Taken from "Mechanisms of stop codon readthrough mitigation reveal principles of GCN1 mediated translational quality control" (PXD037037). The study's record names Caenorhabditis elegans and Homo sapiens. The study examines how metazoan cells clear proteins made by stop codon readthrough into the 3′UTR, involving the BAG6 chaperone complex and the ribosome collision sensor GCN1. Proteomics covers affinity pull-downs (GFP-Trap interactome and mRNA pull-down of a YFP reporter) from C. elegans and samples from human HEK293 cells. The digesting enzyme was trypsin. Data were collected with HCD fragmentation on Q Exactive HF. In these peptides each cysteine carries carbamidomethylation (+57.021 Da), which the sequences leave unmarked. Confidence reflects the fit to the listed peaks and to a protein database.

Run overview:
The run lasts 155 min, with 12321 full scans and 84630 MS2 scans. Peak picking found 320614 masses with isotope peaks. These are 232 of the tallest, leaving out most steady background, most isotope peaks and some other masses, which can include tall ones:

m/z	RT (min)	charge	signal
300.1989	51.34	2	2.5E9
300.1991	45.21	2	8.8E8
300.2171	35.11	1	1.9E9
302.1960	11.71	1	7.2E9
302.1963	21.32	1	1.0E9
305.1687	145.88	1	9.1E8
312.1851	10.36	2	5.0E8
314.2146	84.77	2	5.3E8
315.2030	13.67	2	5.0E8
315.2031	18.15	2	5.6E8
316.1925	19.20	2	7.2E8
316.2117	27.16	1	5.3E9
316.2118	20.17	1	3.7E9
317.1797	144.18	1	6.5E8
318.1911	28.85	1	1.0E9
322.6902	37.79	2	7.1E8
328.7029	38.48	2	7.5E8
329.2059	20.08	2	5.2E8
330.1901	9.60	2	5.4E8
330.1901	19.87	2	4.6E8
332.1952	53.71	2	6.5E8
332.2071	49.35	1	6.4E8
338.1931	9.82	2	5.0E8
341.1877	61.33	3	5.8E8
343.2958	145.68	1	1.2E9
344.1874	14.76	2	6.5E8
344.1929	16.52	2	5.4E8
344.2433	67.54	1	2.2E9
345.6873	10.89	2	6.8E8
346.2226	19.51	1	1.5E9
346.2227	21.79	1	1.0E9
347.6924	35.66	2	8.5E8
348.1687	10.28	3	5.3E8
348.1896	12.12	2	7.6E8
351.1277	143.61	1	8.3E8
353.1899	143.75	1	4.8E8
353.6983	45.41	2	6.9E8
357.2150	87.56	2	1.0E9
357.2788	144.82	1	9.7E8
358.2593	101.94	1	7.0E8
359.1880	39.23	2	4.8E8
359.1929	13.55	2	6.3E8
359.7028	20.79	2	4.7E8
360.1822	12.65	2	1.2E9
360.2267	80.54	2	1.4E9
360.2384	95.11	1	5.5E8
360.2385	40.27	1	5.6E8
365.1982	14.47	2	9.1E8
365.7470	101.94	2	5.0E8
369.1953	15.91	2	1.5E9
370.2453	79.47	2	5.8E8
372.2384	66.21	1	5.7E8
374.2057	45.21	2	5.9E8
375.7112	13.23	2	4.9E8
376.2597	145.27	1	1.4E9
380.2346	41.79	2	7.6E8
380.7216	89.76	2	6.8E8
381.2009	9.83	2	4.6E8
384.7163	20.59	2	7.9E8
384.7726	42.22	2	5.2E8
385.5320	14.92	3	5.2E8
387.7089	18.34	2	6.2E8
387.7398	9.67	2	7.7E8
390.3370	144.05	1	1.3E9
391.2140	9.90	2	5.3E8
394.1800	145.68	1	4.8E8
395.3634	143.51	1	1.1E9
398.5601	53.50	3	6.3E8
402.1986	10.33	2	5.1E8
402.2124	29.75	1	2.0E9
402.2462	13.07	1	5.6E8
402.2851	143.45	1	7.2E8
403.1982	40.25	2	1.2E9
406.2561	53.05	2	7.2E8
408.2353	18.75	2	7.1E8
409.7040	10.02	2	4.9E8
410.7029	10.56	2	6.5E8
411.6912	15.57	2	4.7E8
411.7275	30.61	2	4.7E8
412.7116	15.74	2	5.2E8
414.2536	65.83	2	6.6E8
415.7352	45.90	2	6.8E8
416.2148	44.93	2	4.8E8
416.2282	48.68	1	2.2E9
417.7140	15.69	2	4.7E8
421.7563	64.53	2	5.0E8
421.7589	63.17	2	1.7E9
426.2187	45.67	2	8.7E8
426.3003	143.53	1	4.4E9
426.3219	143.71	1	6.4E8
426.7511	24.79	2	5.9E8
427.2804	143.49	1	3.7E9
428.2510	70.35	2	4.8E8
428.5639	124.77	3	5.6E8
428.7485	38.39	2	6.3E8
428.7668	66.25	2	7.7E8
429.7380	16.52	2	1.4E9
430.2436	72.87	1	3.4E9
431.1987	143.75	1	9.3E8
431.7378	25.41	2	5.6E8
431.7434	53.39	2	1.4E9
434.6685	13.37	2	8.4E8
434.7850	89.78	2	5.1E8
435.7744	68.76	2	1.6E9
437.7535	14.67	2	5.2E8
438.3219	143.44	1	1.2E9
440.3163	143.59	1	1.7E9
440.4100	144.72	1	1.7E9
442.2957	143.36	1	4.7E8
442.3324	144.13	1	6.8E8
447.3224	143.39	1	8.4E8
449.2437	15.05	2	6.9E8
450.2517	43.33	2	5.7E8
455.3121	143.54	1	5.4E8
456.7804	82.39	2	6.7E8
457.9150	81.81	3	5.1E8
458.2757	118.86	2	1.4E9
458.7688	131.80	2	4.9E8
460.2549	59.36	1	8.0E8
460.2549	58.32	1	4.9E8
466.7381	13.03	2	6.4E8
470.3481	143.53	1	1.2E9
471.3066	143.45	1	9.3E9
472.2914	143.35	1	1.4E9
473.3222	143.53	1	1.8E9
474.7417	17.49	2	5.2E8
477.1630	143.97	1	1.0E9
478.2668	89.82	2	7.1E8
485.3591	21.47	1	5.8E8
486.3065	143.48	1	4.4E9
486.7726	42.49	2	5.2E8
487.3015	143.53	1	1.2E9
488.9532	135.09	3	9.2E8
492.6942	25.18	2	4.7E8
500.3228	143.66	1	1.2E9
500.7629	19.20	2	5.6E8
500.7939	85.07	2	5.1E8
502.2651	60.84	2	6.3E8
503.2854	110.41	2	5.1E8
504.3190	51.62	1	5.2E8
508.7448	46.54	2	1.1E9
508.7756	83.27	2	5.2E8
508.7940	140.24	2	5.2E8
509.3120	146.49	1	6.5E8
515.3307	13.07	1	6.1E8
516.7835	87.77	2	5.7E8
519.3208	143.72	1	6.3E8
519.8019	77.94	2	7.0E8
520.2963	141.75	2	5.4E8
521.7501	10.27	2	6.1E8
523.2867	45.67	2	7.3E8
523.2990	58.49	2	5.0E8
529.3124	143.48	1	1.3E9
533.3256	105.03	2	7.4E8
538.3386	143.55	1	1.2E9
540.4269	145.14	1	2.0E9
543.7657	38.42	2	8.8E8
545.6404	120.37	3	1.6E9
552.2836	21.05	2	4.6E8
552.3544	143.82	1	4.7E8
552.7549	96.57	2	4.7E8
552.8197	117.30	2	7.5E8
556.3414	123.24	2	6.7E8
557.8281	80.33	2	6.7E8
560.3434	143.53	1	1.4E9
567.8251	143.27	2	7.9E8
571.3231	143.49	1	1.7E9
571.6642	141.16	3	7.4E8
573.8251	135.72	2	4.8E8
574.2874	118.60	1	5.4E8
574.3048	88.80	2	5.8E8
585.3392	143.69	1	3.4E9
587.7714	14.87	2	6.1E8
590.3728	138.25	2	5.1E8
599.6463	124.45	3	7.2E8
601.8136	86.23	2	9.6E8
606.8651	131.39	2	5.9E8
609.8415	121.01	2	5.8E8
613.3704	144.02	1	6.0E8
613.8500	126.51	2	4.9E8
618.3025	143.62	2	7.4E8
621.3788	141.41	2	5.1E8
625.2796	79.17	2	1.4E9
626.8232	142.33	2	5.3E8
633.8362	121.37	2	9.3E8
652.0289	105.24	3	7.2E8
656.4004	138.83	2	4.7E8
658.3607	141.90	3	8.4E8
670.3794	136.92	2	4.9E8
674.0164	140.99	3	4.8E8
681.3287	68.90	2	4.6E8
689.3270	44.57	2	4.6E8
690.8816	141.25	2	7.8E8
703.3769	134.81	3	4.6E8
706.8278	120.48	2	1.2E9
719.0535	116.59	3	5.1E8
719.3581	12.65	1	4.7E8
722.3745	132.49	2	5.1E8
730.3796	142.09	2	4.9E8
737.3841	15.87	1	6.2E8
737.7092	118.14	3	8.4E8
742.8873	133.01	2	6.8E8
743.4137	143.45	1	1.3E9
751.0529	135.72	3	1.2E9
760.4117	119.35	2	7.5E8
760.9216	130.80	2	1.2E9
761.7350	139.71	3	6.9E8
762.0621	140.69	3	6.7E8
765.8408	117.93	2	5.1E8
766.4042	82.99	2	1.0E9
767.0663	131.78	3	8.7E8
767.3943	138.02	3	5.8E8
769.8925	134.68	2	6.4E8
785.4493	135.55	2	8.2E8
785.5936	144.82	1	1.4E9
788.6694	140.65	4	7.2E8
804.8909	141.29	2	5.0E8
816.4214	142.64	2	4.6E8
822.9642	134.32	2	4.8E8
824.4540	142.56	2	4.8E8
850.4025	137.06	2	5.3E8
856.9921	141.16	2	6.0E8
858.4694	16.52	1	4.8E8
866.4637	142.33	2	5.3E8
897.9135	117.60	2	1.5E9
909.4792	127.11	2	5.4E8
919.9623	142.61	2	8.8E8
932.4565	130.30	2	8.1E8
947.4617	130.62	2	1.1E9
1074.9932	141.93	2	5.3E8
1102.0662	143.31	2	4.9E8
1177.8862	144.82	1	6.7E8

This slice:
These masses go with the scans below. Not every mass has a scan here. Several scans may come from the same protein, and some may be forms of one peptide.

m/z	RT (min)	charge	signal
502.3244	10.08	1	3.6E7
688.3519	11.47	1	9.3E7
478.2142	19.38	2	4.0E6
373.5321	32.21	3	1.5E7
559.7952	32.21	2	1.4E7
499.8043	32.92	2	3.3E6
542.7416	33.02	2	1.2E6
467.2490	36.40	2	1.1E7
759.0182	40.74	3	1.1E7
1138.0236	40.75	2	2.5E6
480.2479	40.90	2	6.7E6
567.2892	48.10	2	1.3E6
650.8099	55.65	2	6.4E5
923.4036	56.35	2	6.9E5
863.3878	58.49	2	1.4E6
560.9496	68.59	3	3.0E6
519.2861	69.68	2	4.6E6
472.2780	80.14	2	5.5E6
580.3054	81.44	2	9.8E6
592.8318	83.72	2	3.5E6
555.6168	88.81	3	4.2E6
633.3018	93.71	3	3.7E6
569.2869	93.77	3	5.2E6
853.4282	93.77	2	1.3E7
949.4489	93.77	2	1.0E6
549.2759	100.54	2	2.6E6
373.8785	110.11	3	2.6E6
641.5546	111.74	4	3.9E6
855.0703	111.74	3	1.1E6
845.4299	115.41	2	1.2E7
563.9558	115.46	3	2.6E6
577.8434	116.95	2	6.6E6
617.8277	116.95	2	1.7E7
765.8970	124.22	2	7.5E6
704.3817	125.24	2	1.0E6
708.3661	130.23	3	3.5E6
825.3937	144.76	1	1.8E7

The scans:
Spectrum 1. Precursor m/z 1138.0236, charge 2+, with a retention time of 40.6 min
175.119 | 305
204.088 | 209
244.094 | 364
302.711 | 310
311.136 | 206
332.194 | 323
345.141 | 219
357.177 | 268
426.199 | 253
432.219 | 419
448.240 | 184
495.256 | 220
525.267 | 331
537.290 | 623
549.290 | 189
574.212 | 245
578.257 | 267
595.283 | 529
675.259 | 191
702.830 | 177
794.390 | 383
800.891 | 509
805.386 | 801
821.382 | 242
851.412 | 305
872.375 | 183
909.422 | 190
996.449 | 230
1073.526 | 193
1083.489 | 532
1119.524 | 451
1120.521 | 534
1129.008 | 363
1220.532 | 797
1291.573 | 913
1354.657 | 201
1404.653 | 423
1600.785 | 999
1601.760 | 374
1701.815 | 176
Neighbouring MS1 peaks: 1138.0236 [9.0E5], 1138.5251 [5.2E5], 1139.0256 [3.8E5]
Match: DNTNETPVLAHSSDEQPHQR (very high)
Source protein: C-type lectin domain-containing protein 91 (clec-91, Q94417)
What each peak is: 175.119 is y_1 | 244.094 is int. NE | 345.141 is int. TNE | 537.290 is y_4 | 574.212 is b_5 | 675.259 is b_6 | 702.830 is y_12^2+ | 794.390 is y_6 | 800.891 is y_14^2+ | 851.412 is y_15^2+ | 909.422 is y_7 | 996.449 is y_8 | 1083.489 is y_9 | 1129.008 is p-H2O^2+ | 1220.532 is y_10 | 1291.573 is y_11 | 1404.653 is y_12 | 1600.785 is y_14 | 1701.815 is y_15

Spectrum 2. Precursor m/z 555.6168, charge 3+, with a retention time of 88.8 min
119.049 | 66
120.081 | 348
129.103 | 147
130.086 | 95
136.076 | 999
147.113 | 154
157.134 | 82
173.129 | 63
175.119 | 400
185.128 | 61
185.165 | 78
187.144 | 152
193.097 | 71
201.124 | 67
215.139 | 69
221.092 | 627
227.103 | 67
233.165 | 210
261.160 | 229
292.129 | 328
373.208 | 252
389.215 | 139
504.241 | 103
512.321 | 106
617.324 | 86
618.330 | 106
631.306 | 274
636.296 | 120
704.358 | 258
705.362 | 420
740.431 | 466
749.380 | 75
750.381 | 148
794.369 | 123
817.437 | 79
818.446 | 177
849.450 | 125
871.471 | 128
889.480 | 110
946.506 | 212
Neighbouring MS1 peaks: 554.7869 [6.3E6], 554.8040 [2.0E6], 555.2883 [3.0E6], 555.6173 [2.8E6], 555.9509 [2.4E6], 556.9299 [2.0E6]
Match: IRELIDMYGSNPEK (high)
Source protein: Aminopeptidase (anp-1, Q22317)
What each peak is: 129.103 is y_1-H2O | 130.086 is y_1-NH3 | 136.076 is imm Y | 147.113 is y_1 | 373.208 is y_3 | 512.321 is b_4 | 631.306 is y_6 | 740.431 is b_6 | 794.369 is y_7 | 871.471 is b_7

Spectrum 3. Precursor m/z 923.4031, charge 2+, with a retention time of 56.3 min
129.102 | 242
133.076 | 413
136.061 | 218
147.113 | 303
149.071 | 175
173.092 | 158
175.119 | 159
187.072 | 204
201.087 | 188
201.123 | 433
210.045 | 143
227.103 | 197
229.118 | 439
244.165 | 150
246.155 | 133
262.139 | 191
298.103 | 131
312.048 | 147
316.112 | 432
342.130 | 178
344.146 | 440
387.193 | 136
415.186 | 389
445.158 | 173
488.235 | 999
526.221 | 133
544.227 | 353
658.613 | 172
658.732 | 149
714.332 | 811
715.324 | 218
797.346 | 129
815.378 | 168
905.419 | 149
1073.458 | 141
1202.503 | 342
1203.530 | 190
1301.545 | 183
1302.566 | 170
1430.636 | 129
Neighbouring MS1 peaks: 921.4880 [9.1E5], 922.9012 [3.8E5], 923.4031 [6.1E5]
Match: VEDAEVEEETPEPEDK with an M+1 precursor (very high)
Source protein: Equilibrative nucleoside transporter 3 (ent-2, Q93871)
What each peak is: 129.102 is y_1-H2O | 147.113 is y_1 | 173.092 is int. AE-CO | 187.072 is int. DA | 201.087 is int. AE | 201.123 is a_2 | 227.103 is int. PE | 229.118 is b_2 | 262.139 is y_2 | 298.103 is int. EDA-H2O | 316.112 is int. EDA | 342.130 is int. PED | 344.146 is b_3 | 415.186 is b_4 | 445.158 is int. EDAE | 488.235 is y_4 | 526.221 is b_5-H2O | 544.227 is b_5 | 714.332 is y_6 | 815.378 is y_7 | 1073.458 is y_9 | 1202.503 is y_10 | 1430.636 is y_12

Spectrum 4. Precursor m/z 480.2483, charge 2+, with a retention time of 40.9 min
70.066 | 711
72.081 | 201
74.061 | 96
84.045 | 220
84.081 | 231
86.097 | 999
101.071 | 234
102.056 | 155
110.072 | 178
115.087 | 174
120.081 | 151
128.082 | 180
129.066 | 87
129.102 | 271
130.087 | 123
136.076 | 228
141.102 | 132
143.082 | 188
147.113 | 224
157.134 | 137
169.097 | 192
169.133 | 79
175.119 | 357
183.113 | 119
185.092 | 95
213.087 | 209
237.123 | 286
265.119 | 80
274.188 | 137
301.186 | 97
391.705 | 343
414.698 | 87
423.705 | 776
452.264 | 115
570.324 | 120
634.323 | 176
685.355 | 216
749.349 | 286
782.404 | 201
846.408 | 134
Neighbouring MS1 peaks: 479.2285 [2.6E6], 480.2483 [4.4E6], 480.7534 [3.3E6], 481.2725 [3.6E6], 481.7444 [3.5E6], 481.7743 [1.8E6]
Match: IPDSVM(ox)GPK (very high)
Source protein: Aminopeptidase (anp-1, Q22317)
What each peak is: 70.066 is imm P | 72.081 is imm V | 84.081 is imm K-NH3 | 86.097 is imm L/I | 129.102 is y_1-H2O | 130.087 is y_1-NH3 | 147.113 is y_1 | 185.092 is int. PD-CO | 213.087 is int. PD | 301.186 is y_3 | 391.705 is y_8-CH4SO^2+ | 414.698 is y_8-H2O^2+ | 423.705 is y_8^2+ | 570.324 is y_6-CH4SO | 634.323 is y_6 | 685.355 is y_7-CH4SO | 749.349 is y_7 | 782.404 is y_8-CH4SO | 846.408 is y_8

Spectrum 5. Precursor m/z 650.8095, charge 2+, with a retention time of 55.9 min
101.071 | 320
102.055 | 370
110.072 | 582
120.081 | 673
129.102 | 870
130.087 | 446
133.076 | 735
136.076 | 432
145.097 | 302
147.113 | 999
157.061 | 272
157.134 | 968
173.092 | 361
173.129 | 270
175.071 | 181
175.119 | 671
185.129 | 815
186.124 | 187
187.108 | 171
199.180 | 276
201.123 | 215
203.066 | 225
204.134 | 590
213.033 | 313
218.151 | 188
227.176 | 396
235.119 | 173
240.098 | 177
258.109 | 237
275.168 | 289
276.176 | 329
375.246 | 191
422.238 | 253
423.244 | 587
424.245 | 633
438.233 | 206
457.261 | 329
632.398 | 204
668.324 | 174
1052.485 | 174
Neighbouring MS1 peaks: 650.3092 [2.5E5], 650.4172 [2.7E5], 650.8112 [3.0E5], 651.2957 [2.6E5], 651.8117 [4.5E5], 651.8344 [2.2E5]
Match: ALATEM(ox)TESFGK (high)
Source protein: Activating signal cointegrator 1 complex subunit 3 (CELE_Y54E2A.4, Q9XWI1)
What each peak is: 102.055 is imm E | 120.081 is imm F | 129.102 is y_1-H2O | 130.087 is y_1-NH3 | 147.113 is y_1 | 157.134 is a_2 | 185.129 is b_2 | 186.124 is y_2-H2O | 187.108 is y_2-NH3 | 204.134 is y_2 | 438.233 is y_4 | 668.324 is y_6 | 1052.485 is y_10-CH4SO

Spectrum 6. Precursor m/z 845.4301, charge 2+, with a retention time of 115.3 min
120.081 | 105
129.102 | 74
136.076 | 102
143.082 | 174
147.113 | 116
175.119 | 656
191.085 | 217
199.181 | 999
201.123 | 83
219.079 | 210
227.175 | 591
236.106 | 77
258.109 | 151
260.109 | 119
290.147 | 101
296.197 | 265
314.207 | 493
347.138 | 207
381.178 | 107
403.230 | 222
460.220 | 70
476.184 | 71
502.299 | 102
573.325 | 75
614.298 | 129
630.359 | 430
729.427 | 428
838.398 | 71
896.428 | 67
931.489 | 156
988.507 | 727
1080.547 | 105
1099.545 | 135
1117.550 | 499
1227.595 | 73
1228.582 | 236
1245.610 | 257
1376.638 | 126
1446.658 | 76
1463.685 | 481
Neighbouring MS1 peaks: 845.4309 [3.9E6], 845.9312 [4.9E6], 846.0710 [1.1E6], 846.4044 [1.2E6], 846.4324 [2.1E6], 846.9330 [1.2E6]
Match: IISMQEGSDVGAVLDR (very high)
Source protein: arginine kinase (CELE_W10C8.5, O45011)
What each peak is: 175.119 is y_1 | 191.085 is int. SM-CO | 199.181 is a_2 | 201.123 is int. IS | 219.079 is int. SM | 227.175 is b_2 | 258.109 is int. QE | 260.109 is int. MQ | 290.147 is y_2 | 296.197 is b_3-H2O | 314.207 is b_3 | 347.138 is int. SMQ | 403.230 is y_3 | 460.220 is int. ISMQ | 476.184 is int. SMQE | 502.299 is y_4 | 614.298 is y_12-H2O^2+ | 630.359 is y_6 | 729.427 is y_7 | 931.489 is y_9 | 988.507 is y_10 | 1099.545 is y_11-H2O | 1117.550 is y_11 | 1227.595 is y_12-H2O | 1228.582 is y_12-NH3 | 1245.610 is y_12 | 1376.638 is y_13 | 1446.658 is y_14-NH3 | 1463.685 is y_14

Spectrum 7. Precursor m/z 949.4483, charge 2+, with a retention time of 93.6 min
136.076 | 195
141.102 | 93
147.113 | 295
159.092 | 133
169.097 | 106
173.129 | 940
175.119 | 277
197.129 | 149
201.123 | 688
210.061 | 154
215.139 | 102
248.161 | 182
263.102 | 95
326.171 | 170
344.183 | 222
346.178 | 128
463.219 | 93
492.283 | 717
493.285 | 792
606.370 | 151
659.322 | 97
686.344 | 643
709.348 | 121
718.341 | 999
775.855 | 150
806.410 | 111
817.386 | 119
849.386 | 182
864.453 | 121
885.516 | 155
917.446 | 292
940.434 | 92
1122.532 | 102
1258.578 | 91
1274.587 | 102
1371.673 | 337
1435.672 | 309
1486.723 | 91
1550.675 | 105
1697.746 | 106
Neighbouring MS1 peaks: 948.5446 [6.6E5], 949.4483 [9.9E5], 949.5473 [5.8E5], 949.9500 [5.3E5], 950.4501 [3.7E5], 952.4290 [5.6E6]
Match: SIFDPTDEEARTEM(ox)LK (high)
Source protein: Hydroxyacid-oxoacid transhydrogenase, mitochondrial (hphd-1, Q9U2M4)
What each peak is: 147.113 is y_1 | 173.129 is a_2 | 201.123 is b_2 | 263.102 is int. FD | 463.219 is b_4 | 686.344 is y_12-CH4SO^2+ | 718.341 is y_12^2+ | 775.855 is y_13^2+ | 817.386 is y_14-CH4SO^2+ | 849.386 is y_14^2+ | 864.453 is y_7 | 917.446 is p-CH4SO^2+ | 940.434 is p-H2O^2+ | 1122.532 is y_9 | 1371.673 is y_12-CH4SO | 1435.672 is y_12 | 1697.746 is y_14

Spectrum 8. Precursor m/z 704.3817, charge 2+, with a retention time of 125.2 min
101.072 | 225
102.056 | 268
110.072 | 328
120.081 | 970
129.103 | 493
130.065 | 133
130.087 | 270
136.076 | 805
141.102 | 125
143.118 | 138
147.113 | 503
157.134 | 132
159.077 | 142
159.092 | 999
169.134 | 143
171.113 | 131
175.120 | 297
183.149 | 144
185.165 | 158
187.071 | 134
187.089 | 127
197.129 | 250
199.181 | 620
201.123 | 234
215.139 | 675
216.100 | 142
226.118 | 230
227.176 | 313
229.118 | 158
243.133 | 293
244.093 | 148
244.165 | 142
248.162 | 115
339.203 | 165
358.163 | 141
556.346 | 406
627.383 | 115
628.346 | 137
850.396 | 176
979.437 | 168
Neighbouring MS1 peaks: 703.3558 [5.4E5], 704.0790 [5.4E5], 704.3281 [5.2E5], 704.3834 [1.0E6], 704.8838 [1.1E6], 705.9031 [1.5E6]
Match: ILEDYFAPQIAK (high)
Source protein: Long-chain-fatty-acid--CoA ligase (acs-3, O44560)
What each peak is: 101.072 is imm Q | 102.056 is imm E | 120.081 is imm F | 129.103 is y_1-H2O | 130.087 is y_1-NH3 | 136.076 is imm Y | 147.113 is y_1 | 199.181 is a_2 | 201.123 is y_2-NH3 | 227.176 is b_2 | 339.203 is int. PQI | 358.163 is int. LED | 556.346 is y_5 | 627.383 is y_6

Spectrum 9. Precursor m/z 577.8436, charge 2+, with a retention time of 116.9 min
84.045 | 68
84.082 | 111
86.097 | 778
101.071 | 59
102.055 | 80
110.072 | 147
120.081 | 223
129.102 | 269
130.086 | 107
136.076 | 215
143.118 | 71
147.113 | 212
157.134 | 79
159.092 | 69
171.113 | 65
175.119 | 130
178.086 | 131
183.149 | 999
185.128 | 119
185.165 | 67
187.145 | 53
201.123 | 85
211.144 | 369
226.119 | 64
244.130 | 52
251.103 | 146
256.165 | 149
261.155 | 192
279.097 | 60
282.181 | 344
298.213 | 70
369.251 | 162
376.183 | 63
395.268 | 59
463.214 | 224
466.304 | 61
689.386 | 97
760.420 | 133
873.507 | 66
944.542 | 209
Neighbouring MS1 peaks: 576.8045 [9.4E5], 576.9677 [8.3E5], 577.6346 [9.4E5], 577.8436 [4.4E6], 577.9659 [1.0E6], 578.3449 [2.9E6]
Match: PIALALISDNK (very high)
Source protein: Myb-binding protein 1A-like protein (CELE_R02F2.7, Q21649)
What each peak is: 84.082 is imm K-NH3 | 86.097 is imm L/I | 129.102 is y_1-H2O | 130.086 is y_1-NH3 | 147.113 is y_1 | 157.134 is int. IA-CO | 183.149 is a_2 | 185.128 is int. IA | 201.123 is int. IS | 211.144 is b_2 | 244.130 is y_2-NH3 | 256.165 is int. ALA | 261.155 is y_2 | 282.181 is b_3 | 298.213 is int. IAL | 369.251 is int. IALA | 376.183 is y_3 | 395.268 is b_4 | 463.214 is y_4 | 466.304 is b_5 | 689.386 is y_6 | 760.420 is y_7 | 873.507 is y_8 | 944.542 is y_9

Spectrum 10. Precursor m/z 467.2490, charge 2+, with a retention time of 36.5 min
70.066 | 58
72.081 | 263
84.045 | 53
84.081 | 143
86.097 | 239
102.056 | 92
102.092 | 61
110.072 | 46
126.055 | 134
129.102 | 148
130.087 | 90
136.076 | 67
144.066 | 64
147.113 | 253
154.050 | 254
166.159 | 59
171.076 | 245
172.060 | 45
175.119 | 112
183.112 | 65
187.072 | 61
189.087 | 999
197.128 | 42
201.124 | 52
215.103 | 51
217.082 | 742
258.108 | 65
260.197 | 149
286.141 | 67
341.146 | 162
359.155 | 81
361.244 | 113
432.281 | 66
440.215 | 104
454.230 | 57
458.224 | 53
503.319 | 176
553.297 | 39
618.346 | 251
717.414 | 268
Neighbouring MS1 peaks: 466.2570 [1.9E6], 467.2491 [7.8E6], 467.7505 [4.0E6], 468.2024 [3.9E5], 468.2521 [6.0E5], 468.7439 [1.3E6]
Match: SEVDAATIK (very high)
Source protein: arginine kinase (CELE_W10C8.5, O45011)
What each peak is: 72.081 is imm V | 84.045 is imm E-H2O | 84.081 is imm K-NH3 | 86.097 is imm L/I | 102.056 is imm E | 129.102 is y_1-H2O | 130.087 is y_1-NH3 | 147.113 is y_1 | 187.072 is int. DA | 189.087 is a_2 | 215.103 is int. VD | 217.082 is b_2 | 258.108 is int. DAA | 260.197 is y_2 | 286.141 is int. VDA | 359.155 is int. DAAT | 361.244 is y_3 | 432.281 is y_4 | 503.319 is y_5 | 618.346 is y_6 | 717.414 is y_7

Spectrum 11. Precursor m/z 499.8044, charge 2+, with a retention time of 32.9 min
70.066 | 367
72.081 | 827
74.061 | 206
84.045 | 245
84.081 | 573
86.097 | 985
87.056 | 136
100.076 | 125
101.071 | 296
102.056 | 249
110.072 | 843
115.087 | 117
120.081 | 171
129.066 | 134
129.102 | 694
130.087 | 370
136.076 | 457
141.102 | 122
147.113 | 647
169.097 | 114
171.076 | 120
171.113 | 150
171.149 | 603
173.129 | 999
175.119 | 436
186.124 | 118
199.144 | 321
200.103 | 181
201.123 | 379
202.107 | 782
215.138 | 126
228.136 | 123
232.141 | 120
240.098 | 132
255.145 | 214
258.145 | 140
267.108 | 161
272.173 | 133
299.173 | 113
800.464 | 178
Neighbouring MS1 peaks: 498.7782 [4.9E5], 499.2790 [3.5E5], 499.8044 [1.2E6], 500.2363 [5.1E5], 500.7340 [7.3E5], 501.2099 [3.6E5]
Match: VVAQVVQQK (high)
Source protein: Membrane-associated protein gex-3 (gex-3, P55163)
What each peak is: 72.081 is imm V | 84.045 is imm Q-NH3 | 84.081 is imm K-NH3 | 101.071 is imm Q | 129.102 is y_1-H2O | 130.087 is y_1-NH3 | 147.113 is y_1 | 171.149 is a_2 | 199.144 is b_2 | 258.145 is y_2-NH3 | 299.173 is int. VAQ | 800.464 is y_7

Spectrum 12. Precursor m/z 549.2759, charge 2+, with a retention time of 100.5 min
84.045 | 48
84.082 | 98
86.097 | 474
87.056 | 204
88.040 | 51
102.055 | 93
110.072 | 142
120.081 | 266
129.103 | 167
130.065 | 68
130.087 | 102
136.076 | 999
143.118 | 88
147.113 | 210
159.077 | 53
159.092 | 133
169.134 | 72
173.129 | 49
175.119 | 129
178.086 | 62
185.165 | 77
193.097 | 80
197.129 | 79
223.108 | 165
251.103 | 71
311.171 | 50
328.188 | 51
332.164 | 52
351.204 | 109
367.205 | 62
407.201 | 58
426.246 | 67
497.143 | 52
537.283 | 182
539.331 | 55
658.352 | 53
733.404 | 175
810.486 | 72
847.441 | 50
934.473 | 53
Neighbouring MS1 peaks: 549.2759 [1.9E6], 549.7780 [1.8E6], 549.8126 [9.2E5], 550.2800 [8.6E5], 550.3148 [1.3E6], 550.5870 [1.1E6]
Match: YSNPVWGFK (very high)
Source protein: Aminopeptidase (anp-1, Q22317)
What each peak is: 84.082 is imm K-NH3 | 87.056 is imm N | 120.081 is imm F | 129.103 is y_1-H2O | 130.087 is y_1-NH3 | 136.076 is imm Y | 147.113 is y_1 | 159.092 is imm W | 169.134 is int. PV-CO | 197.129 is int. PV | 223.108 is a_2 | 251.103 is b_2 | 311.171 is int. NPV | 351.204 is y_3 | 367.205 is y_6^2+ | 537.283 is y_4 | 733.404 is y_6 | 847.441 is y_7 | 934.473 is y_8

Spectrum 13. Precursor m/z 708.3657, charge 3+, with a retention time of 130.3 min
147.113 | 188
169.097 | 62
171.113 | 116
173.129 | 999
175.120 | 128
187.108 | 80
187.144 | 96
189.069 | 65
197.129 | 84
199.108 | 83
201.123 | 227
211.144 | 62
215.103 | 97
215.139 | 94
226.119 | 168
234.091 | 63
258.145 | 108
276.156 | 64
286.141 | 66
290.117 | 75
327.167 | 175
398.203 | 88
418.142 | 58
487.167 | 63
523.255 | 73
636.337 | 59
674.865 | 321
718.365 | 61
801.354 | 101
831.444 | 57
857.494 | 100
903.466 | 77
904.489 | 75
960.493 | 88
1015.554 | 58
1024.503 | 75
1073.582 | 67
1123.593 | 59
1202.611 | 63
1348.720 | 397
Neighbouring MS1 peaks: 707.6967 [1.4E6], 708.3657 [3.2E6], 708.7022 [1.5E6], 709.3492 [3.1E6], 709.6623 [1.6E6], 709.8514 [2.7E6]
Match: SIGDGMTIPQLQNHLEIEK (high)
Source protein: Activating signal cointegrator 1 complex subunit 3 (CELE_Y54E2A.4, Q9XWI1)
What each peak is: 147.113 is y_1 | 171.113 is int. IG | 173.129 is a_2 | 187.144 is int. TI-CO | 189.069 is int. GM | 197.129 is int. TI-H2O | 201.123 is b_2 | 211.144 is int. IP | 215.139 is int. TI | 226.119 is int. PQ | 258.145 is b_3 | 276.156 is y_2 | 286.141 is int. IGD | 290.117 is int. GMT | 674.865 is y_11^2+ | 718.365 is int. PQLQNH | 1348.720 is y_11

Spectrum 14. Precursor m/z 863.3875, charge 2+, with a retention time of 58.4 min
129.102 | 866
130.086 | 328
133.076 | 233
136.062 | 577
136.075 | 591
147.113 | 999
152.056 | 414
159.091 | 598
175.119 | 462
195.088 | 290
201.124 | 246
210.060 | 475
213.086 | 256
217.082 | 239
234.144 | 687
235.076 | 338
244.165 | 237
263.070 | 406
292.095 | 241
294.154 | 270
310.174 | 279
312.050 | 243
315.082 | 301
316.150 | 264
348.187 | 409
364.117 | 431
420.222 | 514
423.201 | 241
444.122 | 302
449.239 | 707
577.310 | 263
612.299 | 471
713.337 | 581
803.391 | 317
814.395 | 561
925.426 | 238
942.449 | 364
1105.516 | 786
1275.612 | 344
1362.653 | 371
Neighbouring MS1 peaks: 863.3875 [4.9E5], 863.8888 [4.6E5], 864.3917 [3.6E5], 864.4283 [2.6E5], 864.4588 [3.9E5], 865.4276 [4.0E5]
Match: TDM(ox)SGLYQTTYTNSK (very high)
Source protein: Aminopeptidase (anp-1, Q22317)
What each peak is: 129.102 is y_1-H2O | 130.086 is y_1-NH3 | 136.075 is imm Y | 147.113 is y_1 | 217.082 is b_2 | 234.144 is y_2 | 235.076 is int. M(ox)S | 263.070 is int. DM(ox) | 292.095 is int. M(ox)SG | 348.187 is y_3 | 364.117 is b_3 | 449.239 is y_4 | 612.299 is y_5 | 814.395 is y_7 | 925.426 is y_8-NH3 | 942.449 is y_8 | 1105.516 is y_9 | 1275.612 is y_11 | 1362.653 is y_12

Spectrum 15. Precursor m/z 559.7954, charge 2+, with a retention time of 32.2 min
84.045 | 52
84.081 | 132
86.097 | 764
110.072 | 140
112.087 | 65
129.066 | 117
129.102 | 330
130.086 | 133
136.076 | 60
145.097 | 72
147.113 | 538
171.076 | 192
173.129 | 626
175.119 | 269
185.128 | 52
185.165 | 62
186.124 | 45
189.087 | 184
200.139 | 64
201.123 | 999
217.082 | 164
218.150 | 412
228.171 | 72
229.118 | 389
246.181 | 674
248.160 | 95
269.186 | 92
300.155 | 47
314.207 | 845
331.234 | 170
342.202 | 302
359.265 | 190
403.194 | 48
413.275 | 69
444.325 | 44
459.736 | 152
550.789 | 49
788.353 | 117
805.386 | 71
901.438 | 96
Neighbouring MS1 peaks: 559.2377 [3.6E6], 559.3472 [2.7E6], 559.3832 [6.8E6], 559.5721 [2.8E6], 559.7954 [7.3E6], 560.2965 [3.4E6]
Match: SIISEEERR (very high)
Source protein: Nucleolin homolog 1 (nucl-1, O45181)
What each peak is: 84.045 is imm E-H2O | 86.097 is imm L/I | 112.087 is imm R-NH3 | 173.129 is a_2 | 175.119 is y_1 | 189.087 is int. SE-CO | 201.123 is b_2 | 217.082 is int. SE | 314.207 is b_3 | 403.194 is y_6^2+ | 459.736 is y_7^2+ | 550.789 is p-H2O^2+ | 805.386 is y_6 | 901.438 is y_7-NH3

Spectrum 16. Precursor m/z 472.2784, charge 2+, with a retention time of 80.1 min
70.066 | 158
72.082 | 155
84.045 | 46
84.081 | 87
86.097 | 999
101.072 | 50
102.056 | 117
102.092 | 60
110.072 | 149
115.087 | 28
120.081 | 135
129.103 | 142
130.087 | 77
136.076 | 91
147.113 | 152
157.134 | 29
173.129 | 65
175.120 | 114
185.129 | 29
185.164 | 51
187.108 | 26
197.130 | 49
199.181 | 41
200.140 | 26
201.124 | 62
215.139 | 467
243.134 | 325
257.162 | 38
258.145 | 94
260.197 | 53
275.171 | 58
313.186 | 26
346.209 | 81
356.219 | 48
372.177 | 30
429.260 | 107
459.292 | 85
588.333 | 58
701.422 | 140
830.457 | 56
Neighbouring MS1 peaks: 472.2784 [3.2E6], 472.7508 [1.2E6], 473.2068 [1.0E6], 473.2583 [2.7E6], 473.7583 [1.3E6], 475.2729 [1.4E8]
Match: LELELAQK (very high)
Source protein: Activating signal cointegrator 1 complex subunit 3 (CELE_Y54E2A.4, Q9XWI1)
What each peak is: 84.045 is imm E-H2O | 84.081 is imm K-NH3 | 86.097 is imm L/I | 101.072 is imm Q | 102.056 is imm E | 129.103 is y_1-H2O | 130.087 is y_1-NH3 | 147.113 is y_1 | 157.134 is int. LA-CO | 185.129 is int. LA | 215.139 is a_2 | 243.134 is b_2 | 257.162 is y_2-H2O | 258.145 is y_2-NH3 | 275.171 is y_2 | 313.186 is int. LAQ | 346.209 is y_3 | 356.219 is b_3 | 372.177 is int. ELE | 459.292 is y_4 | 588.333 is y_5 | 701.422 is y_6 | 830.457 is y_7

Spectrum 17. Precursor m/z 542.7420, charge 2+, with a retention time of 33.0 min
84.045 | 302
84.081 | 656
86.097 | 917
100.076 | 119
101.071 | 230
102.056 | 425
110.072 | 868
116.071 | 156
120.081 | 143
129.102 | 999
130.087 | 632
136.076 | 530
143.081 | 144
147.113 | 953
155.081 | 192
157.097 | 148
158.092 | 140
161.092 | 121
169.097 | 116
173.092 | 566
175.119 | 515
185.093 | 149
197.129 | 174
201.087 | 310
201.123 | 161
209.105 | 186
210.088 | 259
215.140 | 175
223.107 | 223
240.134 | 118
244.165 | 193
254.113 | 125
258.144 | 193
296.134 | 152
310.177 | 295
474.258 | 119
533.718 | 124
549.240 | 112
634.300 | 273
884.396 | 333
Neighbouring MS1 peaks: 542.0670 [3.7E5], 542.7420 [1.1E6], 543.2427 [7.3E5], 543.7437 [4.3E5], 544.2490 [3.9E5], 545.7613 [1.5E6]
Match: AESYCEAVR (high)
Source protein: Aminopeptidase (anp-1, Q22317)
What each peak is: 84.045 is imm E-H2O | 102.056 is imm E | 136.076 is imm Y | 158.092 is y_1-NH3 | 173.092 is a_2 | 175.119 is y_1 | 201.087 is b_2 | 634.300 is y_5 | 884.396 is y_7

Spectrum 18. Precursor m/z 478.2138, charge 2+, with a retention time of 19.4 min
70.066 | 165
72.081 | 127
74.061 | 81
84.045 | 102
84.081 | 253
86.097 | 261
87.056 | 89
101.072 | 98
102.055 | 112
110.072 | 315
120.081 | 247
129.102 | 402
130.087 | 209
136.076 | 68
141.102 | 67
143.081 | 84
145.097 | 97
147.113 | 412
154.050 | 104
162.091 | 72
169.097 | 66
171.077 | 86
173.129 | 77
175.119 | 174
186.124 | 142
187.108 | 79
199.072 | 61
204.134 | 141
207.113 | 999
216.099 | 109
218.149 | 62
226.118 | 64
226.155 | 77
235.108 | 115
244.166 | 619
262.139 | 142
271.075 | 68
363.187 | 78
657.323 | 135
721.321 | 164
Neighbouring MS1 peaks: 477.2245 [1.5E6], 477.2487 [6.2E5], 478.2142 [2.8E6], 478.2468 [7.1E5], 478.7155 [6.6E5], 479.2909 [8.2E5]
Match: SFSQM(ox)DPK (high)
Source protein: Glycosyl hydrolase family 13 catalytic domain-containing protein (atgp-2, O45298)
What each peak is: 70.066 is imm P | 84.045 is imm Q-NH3 | 84.081 is imm K-NH3 | 101.072 is imm Q | 120.081 is imm F | 129.102 is y_1-H2O | 130.087 is y_1-NH3 | 147.113 is y_1 | 207.113 is a_2 | 216.099 is int. SQ | 226.155 is y_2-H2O | 235.108 is b_2 | 244.166 is y_2 | 657.323 is y_6-CH4SO | 721.321 is y_6

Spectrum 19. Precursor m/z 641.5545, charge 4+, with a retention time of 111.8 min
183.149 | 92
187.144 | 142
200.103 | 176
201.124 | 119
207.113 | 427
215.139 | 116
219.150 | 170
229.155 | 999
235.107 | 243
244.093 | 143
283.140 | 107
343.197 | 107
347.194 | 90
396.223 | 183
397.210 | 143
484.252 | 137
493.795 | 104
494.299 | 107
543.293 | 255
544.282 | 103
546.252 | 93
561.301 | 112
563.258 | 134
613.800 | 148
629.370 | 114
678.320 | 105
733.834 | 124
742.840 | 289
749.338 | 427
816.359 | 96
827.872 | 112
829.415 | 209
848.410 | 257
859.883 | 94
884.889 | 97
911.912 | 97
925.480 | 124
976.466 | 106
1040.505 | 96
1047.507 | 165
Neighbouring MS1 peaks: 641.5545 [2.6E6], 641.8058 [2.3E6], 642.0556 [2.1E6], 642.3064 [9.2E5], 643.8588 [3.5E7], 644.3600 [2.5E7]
Match: QATLFVANSM(ox)EEWDAVRDHAEK (very high)
Source protein: C-type lectin domain-containing protein 91 (clec-91, Q94417)
What each peak is: 200.103 is b_2 | 283.140 is b_3-H2O | 347.194 is y_3 | 396.223 is b_4-H2O | 397.210 is b_4-NH3 | 484.252 is y_4 | 543.293 is b_5-H2O | 544.282 is b_5-NH3 | 561.301 is b_5 | 613.800 is y_10^2+ | 678.320 is y_11^2+ | 733.834 is y_12-H2O^2+ | 742.840 is y_12^2+ | 816.359 is y_13^2+ | 827.872 is y_14-CH4SO^2+ | 859.883 is y_14^2+ | 925.480 is y_8 | 1040.505 is y_9

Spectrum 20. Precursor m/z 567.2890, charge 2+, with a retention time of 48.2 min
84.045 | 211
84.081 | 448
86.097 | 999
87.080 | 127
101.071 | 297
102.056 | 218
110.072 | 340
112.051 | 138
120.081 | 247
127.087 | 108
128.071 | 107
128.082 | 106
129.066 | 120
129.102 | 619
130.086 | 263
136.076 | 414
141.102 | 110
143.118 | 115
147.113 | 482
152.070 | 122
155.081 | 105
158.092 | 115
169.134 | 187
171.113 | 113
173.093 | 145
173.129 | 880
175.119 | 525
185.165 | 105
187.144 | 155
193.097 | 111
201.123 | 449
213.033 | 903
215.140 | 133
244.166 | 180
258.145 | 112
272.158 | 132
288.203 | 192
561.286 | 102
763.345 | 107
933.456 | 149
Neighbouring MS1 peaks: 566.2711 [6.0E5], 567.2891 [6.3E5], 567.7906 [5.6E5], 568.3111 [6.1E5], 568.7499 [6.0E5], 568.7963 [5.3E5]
Match: TVAVSN(deam)GIEDK (high)
Source protein: Aminopeptidase (anp-1, Q22317)
What each peak is: 84.045 is imm E-H2O | 84.081 is imm K-NH3 | 86.097 is imm L/I | 102.056 is imm E | 129.102 is y_1-H2O | 130.086 is y_1-NH3 | 147.113 is y_1 | 173.129 is a_2 | 201.123 is b_2 | 244.166 is a_3 | 258.145 is int. AVS | 272.158 is b_3 | 561.286 is y_5 | 763.345 is y_7 | 933.456 is y_9

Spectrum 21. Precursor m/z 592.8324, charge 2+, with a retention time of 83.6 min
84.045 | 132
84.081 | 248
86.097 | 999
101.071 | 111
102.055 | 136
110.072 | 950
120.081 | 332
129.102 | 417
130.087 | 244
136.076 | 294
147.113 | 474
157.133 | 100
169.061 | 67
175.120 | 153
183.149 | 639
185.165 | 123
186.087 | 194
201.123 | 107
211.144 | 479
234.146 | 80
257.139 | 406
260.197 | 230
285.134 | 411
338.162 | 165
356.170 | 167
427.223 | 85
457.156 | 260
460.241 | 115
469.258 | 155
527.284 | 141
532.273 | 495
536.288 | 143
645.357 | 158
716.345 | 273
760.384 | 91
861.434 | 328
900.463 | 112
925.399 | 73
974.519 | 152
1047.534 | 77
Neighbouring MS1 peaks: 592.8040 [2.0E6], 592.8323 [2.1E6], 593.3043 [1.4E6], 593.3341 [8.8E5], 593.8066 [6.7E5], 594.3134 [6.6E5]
Match: LPLTDLPSNSK (very high)
Source protein: Glycosyl hydrolase family 13 catalytic domain-containing protein (atgp-2, O45298)
What each peak is: 84.081 is imm K-NH3 | 86.097 is imm L/I | 129.102 is y_1-H2O | 130.087 is y_1-NH3 | 147.113 is y_1 | 183.149 is a_2 | 211.144 is b_2 | 234.146 is y_2 | 527.284 is y_10-H2O^2+ | 532.273 is y_5 | 536.288 is y_10^2+ | 645.357 is y_6 | 760.384 is y_7 | 861.434 is y_8 | 974.519 is y_9
Apparently also in the isolation window: HFALPDEDLK [z=2] - 260.197 is y_2 | 285.134 is b_2 | 356.170 is b_3 | 469.258 is b_4 | 716.345 is y_6 | 900.463 is y_8 | 925.399 is b_8 | 1047.534 is y_9

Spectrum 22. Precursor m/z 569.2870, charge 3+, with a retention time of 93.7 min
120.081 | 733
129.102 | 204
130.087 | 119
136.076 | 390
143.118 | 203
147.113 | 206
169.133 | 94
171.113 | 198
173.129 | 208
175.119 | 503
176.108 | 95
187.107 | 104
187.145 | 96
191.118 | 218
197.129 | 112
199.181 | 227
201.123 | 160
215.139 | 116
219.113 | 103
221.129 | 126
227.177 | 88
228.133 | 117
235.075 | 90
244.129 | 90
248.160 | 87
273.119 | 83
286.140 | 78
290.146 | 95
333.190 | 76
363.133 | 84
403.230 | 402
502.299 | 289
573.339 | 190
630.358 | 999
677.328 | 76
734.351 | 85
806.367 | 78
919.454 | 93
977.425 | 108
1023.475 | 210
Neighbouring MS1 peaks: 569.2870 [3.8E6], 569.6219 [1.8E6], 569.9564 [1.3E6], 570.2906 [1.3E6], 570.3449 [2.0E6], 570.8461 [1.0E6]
Relative to scan 6, this peptide measures about 15.99 Da heavier. The peaks in common include that scan's b_2, y_1, y_2, y_3, y_4 and y_6.
Match: IISM(ox)QEGSDVGAVLDR (very high)
Source protein: arginine kinase (CELE_W10C8.5, O45011)
What each peak is: 175.119 is y_1 | 199.181 is a_2 | 227.177 is b_2 | 228.133 is int. VGA | 273.119 is y_2-NH3 | 290.146 is y_2 | 363.133 is int. SM(ox)Q | 403.230 is y_3 | 502.299 is y_4 | 573.339 is y_5 | 630.358 is y_6 | 977.425 is b_9

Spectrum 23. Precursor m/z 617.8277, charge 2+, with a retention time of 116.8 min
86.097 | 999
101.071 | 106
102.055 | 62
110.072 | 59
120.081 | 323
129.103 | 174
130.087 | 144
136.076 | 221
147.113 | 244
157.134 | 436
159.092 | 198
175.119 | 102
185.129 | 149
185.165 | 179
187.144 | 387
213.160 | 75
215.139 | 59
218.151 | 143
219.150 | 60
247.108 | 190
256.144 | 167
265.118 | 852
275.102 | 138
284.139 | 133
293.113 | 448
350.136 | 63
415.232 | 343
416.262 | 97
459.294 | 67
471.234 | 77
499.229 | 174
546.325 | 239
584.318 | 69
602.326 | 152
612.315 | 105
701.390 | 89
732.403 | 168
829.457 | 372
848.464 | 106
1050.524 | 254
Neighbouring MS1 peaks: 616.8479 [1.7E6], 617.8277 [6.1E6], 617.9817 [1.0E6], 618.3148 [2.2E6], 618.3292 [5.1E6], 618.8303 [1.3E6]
Match: EYLPWSGAIAK (very high)
Source protein: Aminopeptidase (anp-1, Q22317)
What each peak is: 86.097 is imm L/I | 102.055 is a_1 | 129.103 is y_1-H2O | 130.087 is y_1-NH3 | 136.076 is imm Y | 147.113 is y_1 | 157.134 is int. AI-CO | 159.092 is imm W | 185.129 is int. AI | 218.151 is y_2 | 256.144 is int. PW-CO | 265.118 is a_2 | 275.102 is b_2-H2O | 284.139 is int. PW | 293.113 is b_2 | 415.232 is y_8^2+ | 459.294 is y_5 | 499.229 is int. PWSGA | 546.325 is y_6 | 612.315 is int. PWSGAI | 732.403 is y_7 | 829.457 is y_8

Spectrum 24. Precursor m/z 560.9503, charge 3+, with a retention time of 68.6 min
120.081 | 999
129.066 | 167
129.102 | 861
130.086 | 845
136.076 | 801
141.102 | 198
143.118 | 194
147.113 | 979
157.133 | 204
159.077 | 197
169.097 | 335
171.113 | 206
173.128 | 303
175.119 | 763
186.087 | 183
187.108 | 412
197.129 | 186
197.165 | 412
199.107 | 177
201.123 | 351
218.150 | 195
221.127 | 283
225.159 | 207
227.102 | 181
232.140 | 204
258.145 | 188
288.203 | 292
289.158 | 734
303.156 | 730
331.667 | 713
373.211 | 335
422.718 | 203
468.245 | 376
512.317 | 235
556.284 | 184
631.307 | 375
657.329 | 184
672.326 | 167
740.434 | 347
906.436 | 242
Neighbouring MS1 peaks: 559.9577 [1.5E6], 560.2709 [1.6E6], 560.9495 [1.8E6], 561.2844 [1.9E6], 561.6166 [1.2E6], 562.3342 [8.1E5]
Against scan 2, the neutral mass is about 16.00 Da heavier. Shared peaks include that scan's b_4, b_6, y_1, y_3 and y_6.
Match: IRELIDM(ox)YGSNPEK (high)
Source protein: Aminopeptidase (anp-1, Q22317)
What each peak is: 129.102 is y_1-H2O | 130.086 is y_1-NH3 | 136.076 is imm Y | 147.113 is y_1 | 187.108 is y_3^2+ | 258.145 is y_2-H2O | 373.211 is y_3 | 512.317 is b_4 | 556.284 is y_5-H2O | 631.307 is y_6 | 740.434 is b_6

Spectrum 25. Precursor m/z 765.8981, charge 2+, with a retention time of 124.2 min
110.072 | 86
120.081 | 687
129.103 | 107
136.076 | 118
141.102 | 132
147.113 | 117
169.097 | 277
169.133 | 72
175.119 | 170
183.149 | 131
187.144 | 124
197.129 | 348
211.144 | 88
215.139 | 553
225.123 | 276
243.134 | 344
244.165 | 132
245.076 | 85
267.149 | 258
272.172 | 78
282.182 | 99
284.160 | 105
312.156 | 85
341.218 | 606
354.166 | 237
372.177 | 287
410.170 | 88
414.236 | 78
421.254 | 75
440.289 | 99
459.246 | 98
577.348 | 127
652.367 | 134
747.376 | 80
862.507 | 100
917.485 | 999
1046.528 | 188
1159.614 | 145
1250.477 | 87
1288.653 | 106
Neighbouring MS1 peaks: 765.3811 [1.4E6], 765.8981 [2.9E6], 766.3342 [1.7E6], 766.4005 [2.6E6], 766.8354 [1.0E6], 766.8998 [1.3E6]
Match: EIELEPNEGVVFR (very high)
Source protein: Glycosyl hydrolase family 13 catalytic domain-containing protein (atgp-2, O45298)
What each peak is: 120.081 is imm F | 175.119 is y_1 | 215.139 is a_2 | 225.123 is b_2-H2O | 243.134 is b_2 | 354.166 is b_3-H2O | 372.177 is b_3 | 421.254 is y_3 | 459.246 is y_8^2+ | 577.348 is y_5 | 917.485 is y_8 | 1046.528 is y_9 | 1159.614 is y_10 | 1288.653 is y_11

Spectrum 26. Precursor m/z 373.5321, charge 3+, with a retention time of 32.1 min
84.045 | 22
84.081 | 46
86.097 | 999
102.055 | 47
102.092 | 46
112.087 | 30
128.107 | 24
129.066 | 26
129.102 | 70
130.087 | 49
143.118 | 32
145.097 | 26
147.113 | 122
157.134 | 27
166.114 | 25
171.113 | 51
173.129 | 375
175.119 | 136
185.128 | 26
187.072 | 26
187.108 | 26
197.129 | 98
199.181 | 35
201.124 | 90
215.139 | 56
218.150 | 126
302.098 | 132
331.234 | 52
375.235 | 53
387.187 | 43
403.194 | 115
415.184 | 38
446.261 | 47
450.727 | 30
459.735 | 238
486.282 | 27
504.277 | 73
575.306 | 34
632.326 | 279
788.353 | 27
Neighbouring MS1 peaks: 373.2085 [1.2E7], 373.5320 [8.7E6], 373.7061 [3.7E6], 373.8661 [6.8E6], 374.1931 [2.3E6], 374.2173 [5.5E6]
Same neutral mass as scan 15, in a different charge state and at about the same time. Shared peaks include that scan's b_2, y_1, y_6^2+ and y_7^2+.
Match: SIISEEERR (very high)
Source protein: Nucleolin homolog 1 (nucl-1, O45181)
What each peak is: 84.045 is imm E-H2O | 86.097 is imm L/I | 102.055 is imm E | 112.087 is imm R-NH3 | 166.114 is y_2^2+ | 173.129 is a_2 | 175.119 is y_1 | 201.124 is b_2 | 403.194 is y_6^2+ | 450.727 is y_7-H2O^2+ | 459.735 is y_7^2+

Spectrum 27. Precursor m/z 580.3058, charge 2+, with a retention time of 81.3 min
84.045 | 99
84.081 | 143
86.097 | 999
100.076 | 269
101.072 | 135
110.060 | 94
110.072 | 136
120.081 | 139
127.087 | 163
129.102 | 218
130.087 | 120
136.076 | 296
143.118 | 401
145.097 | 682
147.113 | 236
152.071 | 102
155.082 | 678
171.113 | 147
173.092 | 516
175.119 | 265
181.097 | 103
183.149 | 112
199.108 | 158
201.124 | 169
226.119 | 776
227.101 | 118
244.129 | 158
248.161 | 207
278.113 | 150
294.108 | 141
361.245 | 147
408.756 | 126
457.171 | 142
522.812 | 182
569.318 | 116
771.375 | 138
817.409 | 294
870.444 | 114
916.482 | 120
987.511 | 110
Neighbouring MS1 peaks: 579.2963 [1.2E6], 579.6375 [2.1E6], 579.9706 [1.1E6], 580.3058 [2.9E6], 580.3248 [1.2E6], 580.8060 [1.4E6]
Match: unknown

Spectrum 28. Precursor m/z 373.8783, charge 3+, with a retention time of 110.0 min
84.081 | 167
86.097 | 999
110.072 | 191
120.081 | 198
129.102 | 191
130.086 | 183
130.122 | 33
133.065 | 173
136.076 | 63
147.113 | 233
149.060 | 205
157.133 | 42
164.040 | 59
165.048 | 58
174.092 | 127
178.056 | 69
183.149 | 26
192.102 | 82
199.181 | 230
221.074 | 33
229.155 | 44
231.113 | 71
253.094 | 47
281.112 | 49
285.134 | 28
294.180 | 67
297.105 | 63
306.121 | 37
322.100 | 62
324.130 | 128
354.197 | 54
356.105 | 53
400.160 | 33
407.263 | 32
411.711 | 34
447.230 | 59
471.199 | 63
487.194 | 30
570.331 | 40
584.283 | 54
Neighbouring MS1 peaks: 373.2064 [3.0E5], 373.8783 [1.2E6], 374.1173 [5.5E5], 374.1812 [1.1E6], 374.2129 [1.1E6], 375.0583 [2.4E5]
Match: LIADH(ox)FLFK (low)
Source protein: arginine kinase (CELE_W10C8.5, O45011), if the peptide is right
What each peak is: 84.081 is imm K-NH3 | 86.097 is imm L/I | 110.072 is imm H | 120.081 is imm F | 129.102 is y_1-H2O | 130.086 is y_1-NH3 | 147.113 is y_1 | 199.181 is a_2 | 294.180 is y_2 | 354.197 is y_5^2+ | 407.263 is y_3 | 411.711 is y_6^2+ | 447.230 is y_7^2+ | 487.194 is int. ADH(ox)F

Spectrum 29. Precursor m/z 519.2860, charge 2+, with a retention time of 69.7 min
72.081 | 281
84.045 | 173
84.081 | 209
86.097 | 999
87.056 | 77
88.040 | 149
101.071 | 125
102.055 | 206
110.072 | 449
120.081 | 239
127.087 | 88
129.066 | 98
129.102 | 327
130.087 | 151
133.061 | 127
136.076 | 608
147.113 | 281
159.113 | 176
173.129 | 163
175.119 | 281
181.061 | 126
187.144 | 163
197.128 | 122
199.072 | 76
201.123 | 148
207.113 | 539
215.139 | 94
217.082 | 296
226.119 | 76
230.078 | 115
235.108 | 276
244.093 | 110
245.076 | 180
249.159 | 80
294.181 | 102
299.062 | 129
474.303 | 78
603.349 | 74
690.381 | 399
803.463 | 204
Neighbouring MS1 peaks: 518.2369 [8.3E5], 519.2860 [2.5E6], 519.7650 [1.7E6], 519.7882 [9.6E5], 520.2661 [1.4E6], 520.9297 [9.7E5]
Match: AYISEVVTR (very high)
Source protein: K Homology domain-containing protein (fubl-3, Q9BLA0)
What each peak is: 72.081 is imm V | 84.045 is imm E-H2O | 86.097 is imm L/I | 102.055 is imm E | 136.076 is imm Y | 173.129 is int. IS-CO | 175.119 is y_1 | 199.072 is int. SE-H2O | 201.123 is int. IS | 207.113 is a_2 | 217.082 is int. SE | 235.108 is b_2 | 474.303 is y_4 | 603.349 is y_5 | 690.381 is y_6 | 803.463 is y_7

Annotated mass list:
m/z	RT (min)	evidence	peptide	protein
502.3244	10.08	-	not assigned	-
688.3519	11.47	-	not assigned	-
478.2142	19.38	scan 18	SFSQM(ox)DPK	atgp-2
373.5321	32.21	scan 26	SIISEEERR	nucl-1
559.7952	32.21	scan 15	SIISEEERR	nucl-1
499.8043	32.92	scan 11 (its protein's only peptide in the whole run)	VVAQVVQQK	gex-3 (rests on one peptide)
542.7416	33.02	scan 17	AESYCEAVR	anp-1
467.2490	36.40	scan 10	SEVDAATIK	arginine kinase (O45011)
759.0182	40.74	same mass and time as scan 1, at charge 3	DNTNETPVLAHSSDEQPHQR	clec-91
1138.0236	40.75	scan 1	DNTNETPVLAHSSDEQPHQR	clec-91
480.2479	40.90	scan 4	IPDSVM(ox)GPK	anp-1
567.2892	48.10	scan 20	TVAVSN(deam)GIEDK	anp-1
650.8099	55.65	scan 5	ALATEM(ox)TESFGK	Activating signal cointegrator 1 complex subunit 3 (Q9XWI1)
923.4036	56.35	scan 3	VEDAEVEEETPEPEDK with an M+1 precursor	ent-2
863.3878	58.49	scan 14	TDM(ox)SGLYQTTYTNSK	anp-1
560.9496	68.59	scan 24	IRELIDM(ox)YGSNPEK	anp-1
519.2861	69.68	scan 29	AYISEVVTR	fubl-3
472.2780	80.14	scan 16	LELELAQK	Activating signal cointegrator 1 complex subunit 3 (Q9XWI1)
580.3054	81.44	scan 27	not assigned	-
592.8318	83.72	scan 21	LPLTDLPSNSK	atgp-2
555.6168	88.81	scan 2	IRELIDMYGSNPEK	anp-1
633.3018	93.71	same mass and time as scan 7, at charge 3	SIFDPTDEEARTEM(ox)LK	hphd-1
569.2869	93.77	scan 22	IISM(ox)QEGSDVGAVLDR	arginine kinase (O45011)
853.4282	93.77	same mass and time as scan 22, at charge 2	IISM(ox)QEGSDVGAVLDR	arginine kinase (O45011)
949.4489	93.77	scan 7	SIFDPTDEEARTEM(ox)LK	hphd-1
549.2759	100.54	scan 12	YSNPVWGFK	anp-1
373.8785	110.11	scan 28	LIADH(ox)FLFK (uncertain)	arginine kinase (O45011), if the peptide is right
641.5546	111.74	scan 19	QATLFVANSM(ox)EEWDAVRDHAEK	clec-91
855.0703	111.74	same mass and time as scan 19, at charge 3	QATLFVANSM(ox)EEWDAVRDHAEK	clec-91
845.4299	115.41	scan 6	IISMQEGSDVGAVLDR	arginine kinase (O45011)
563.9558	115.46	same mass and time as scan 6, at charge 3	IISMQEGSDVGAVLDR	arginine kinase (O45011)
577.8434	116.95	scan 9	PIALALISDNK	Myb-binding protein 1A-like protein (Q21649)
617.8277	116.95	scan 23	EYLPWSGAIAK	anp-1
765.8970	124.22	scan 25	EIELEPNEGVVFR	atgp-2
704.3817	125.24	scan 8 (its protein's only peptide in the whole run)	ILEDYFAPQIAK	acs-3 (rests on one peptide)
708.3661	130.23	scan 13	SIGDGMTIPQLQNHLEIEK	Activating signal cointegrator 1 complex subunit 3 (Q9XWI1)
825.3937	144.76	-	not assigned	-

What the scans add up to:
- Scans 1 and 19: 2 peptides of C-type lectin domain-containing protein 91 (clec-91, Q94417). These scans cover residues 22-41 and 110-131 of its 225 residues.
- Scans 2, 4, 12, 14, 17, 20, 23 and 24: 7 peptides of Aminopeptidase (anp-1, Q22317). These scans cover residues 200-214, 256-266, 531-539, 590-598, 703-727 and 815-823 of its 988 residues.
- Scans 5, 13 and 16: 3 peptides of Activating signal cointegrator 1 complex subunit 3 (CELE_Y54E2A.4, Q9XWI1). These scans cover residues 200-207, 377-388 and 1829-1847 of its 2017 residues.
- Scans 6, 10 and 22: 2 peptides of arginine kinase (CELE_W10C8.5, O45011). These scans cover residues 39-47 and 273-288 of its 399 residues. Scan 28 may belong here too.
- Scans 18, 21 and 25: 3 peptides of Glycosyl hydrolase family 13 catalytic domain-containing protein (atgp-2, O45298). These scans cover residues 193-200, 594-604 and 632-644 of its 647 residues.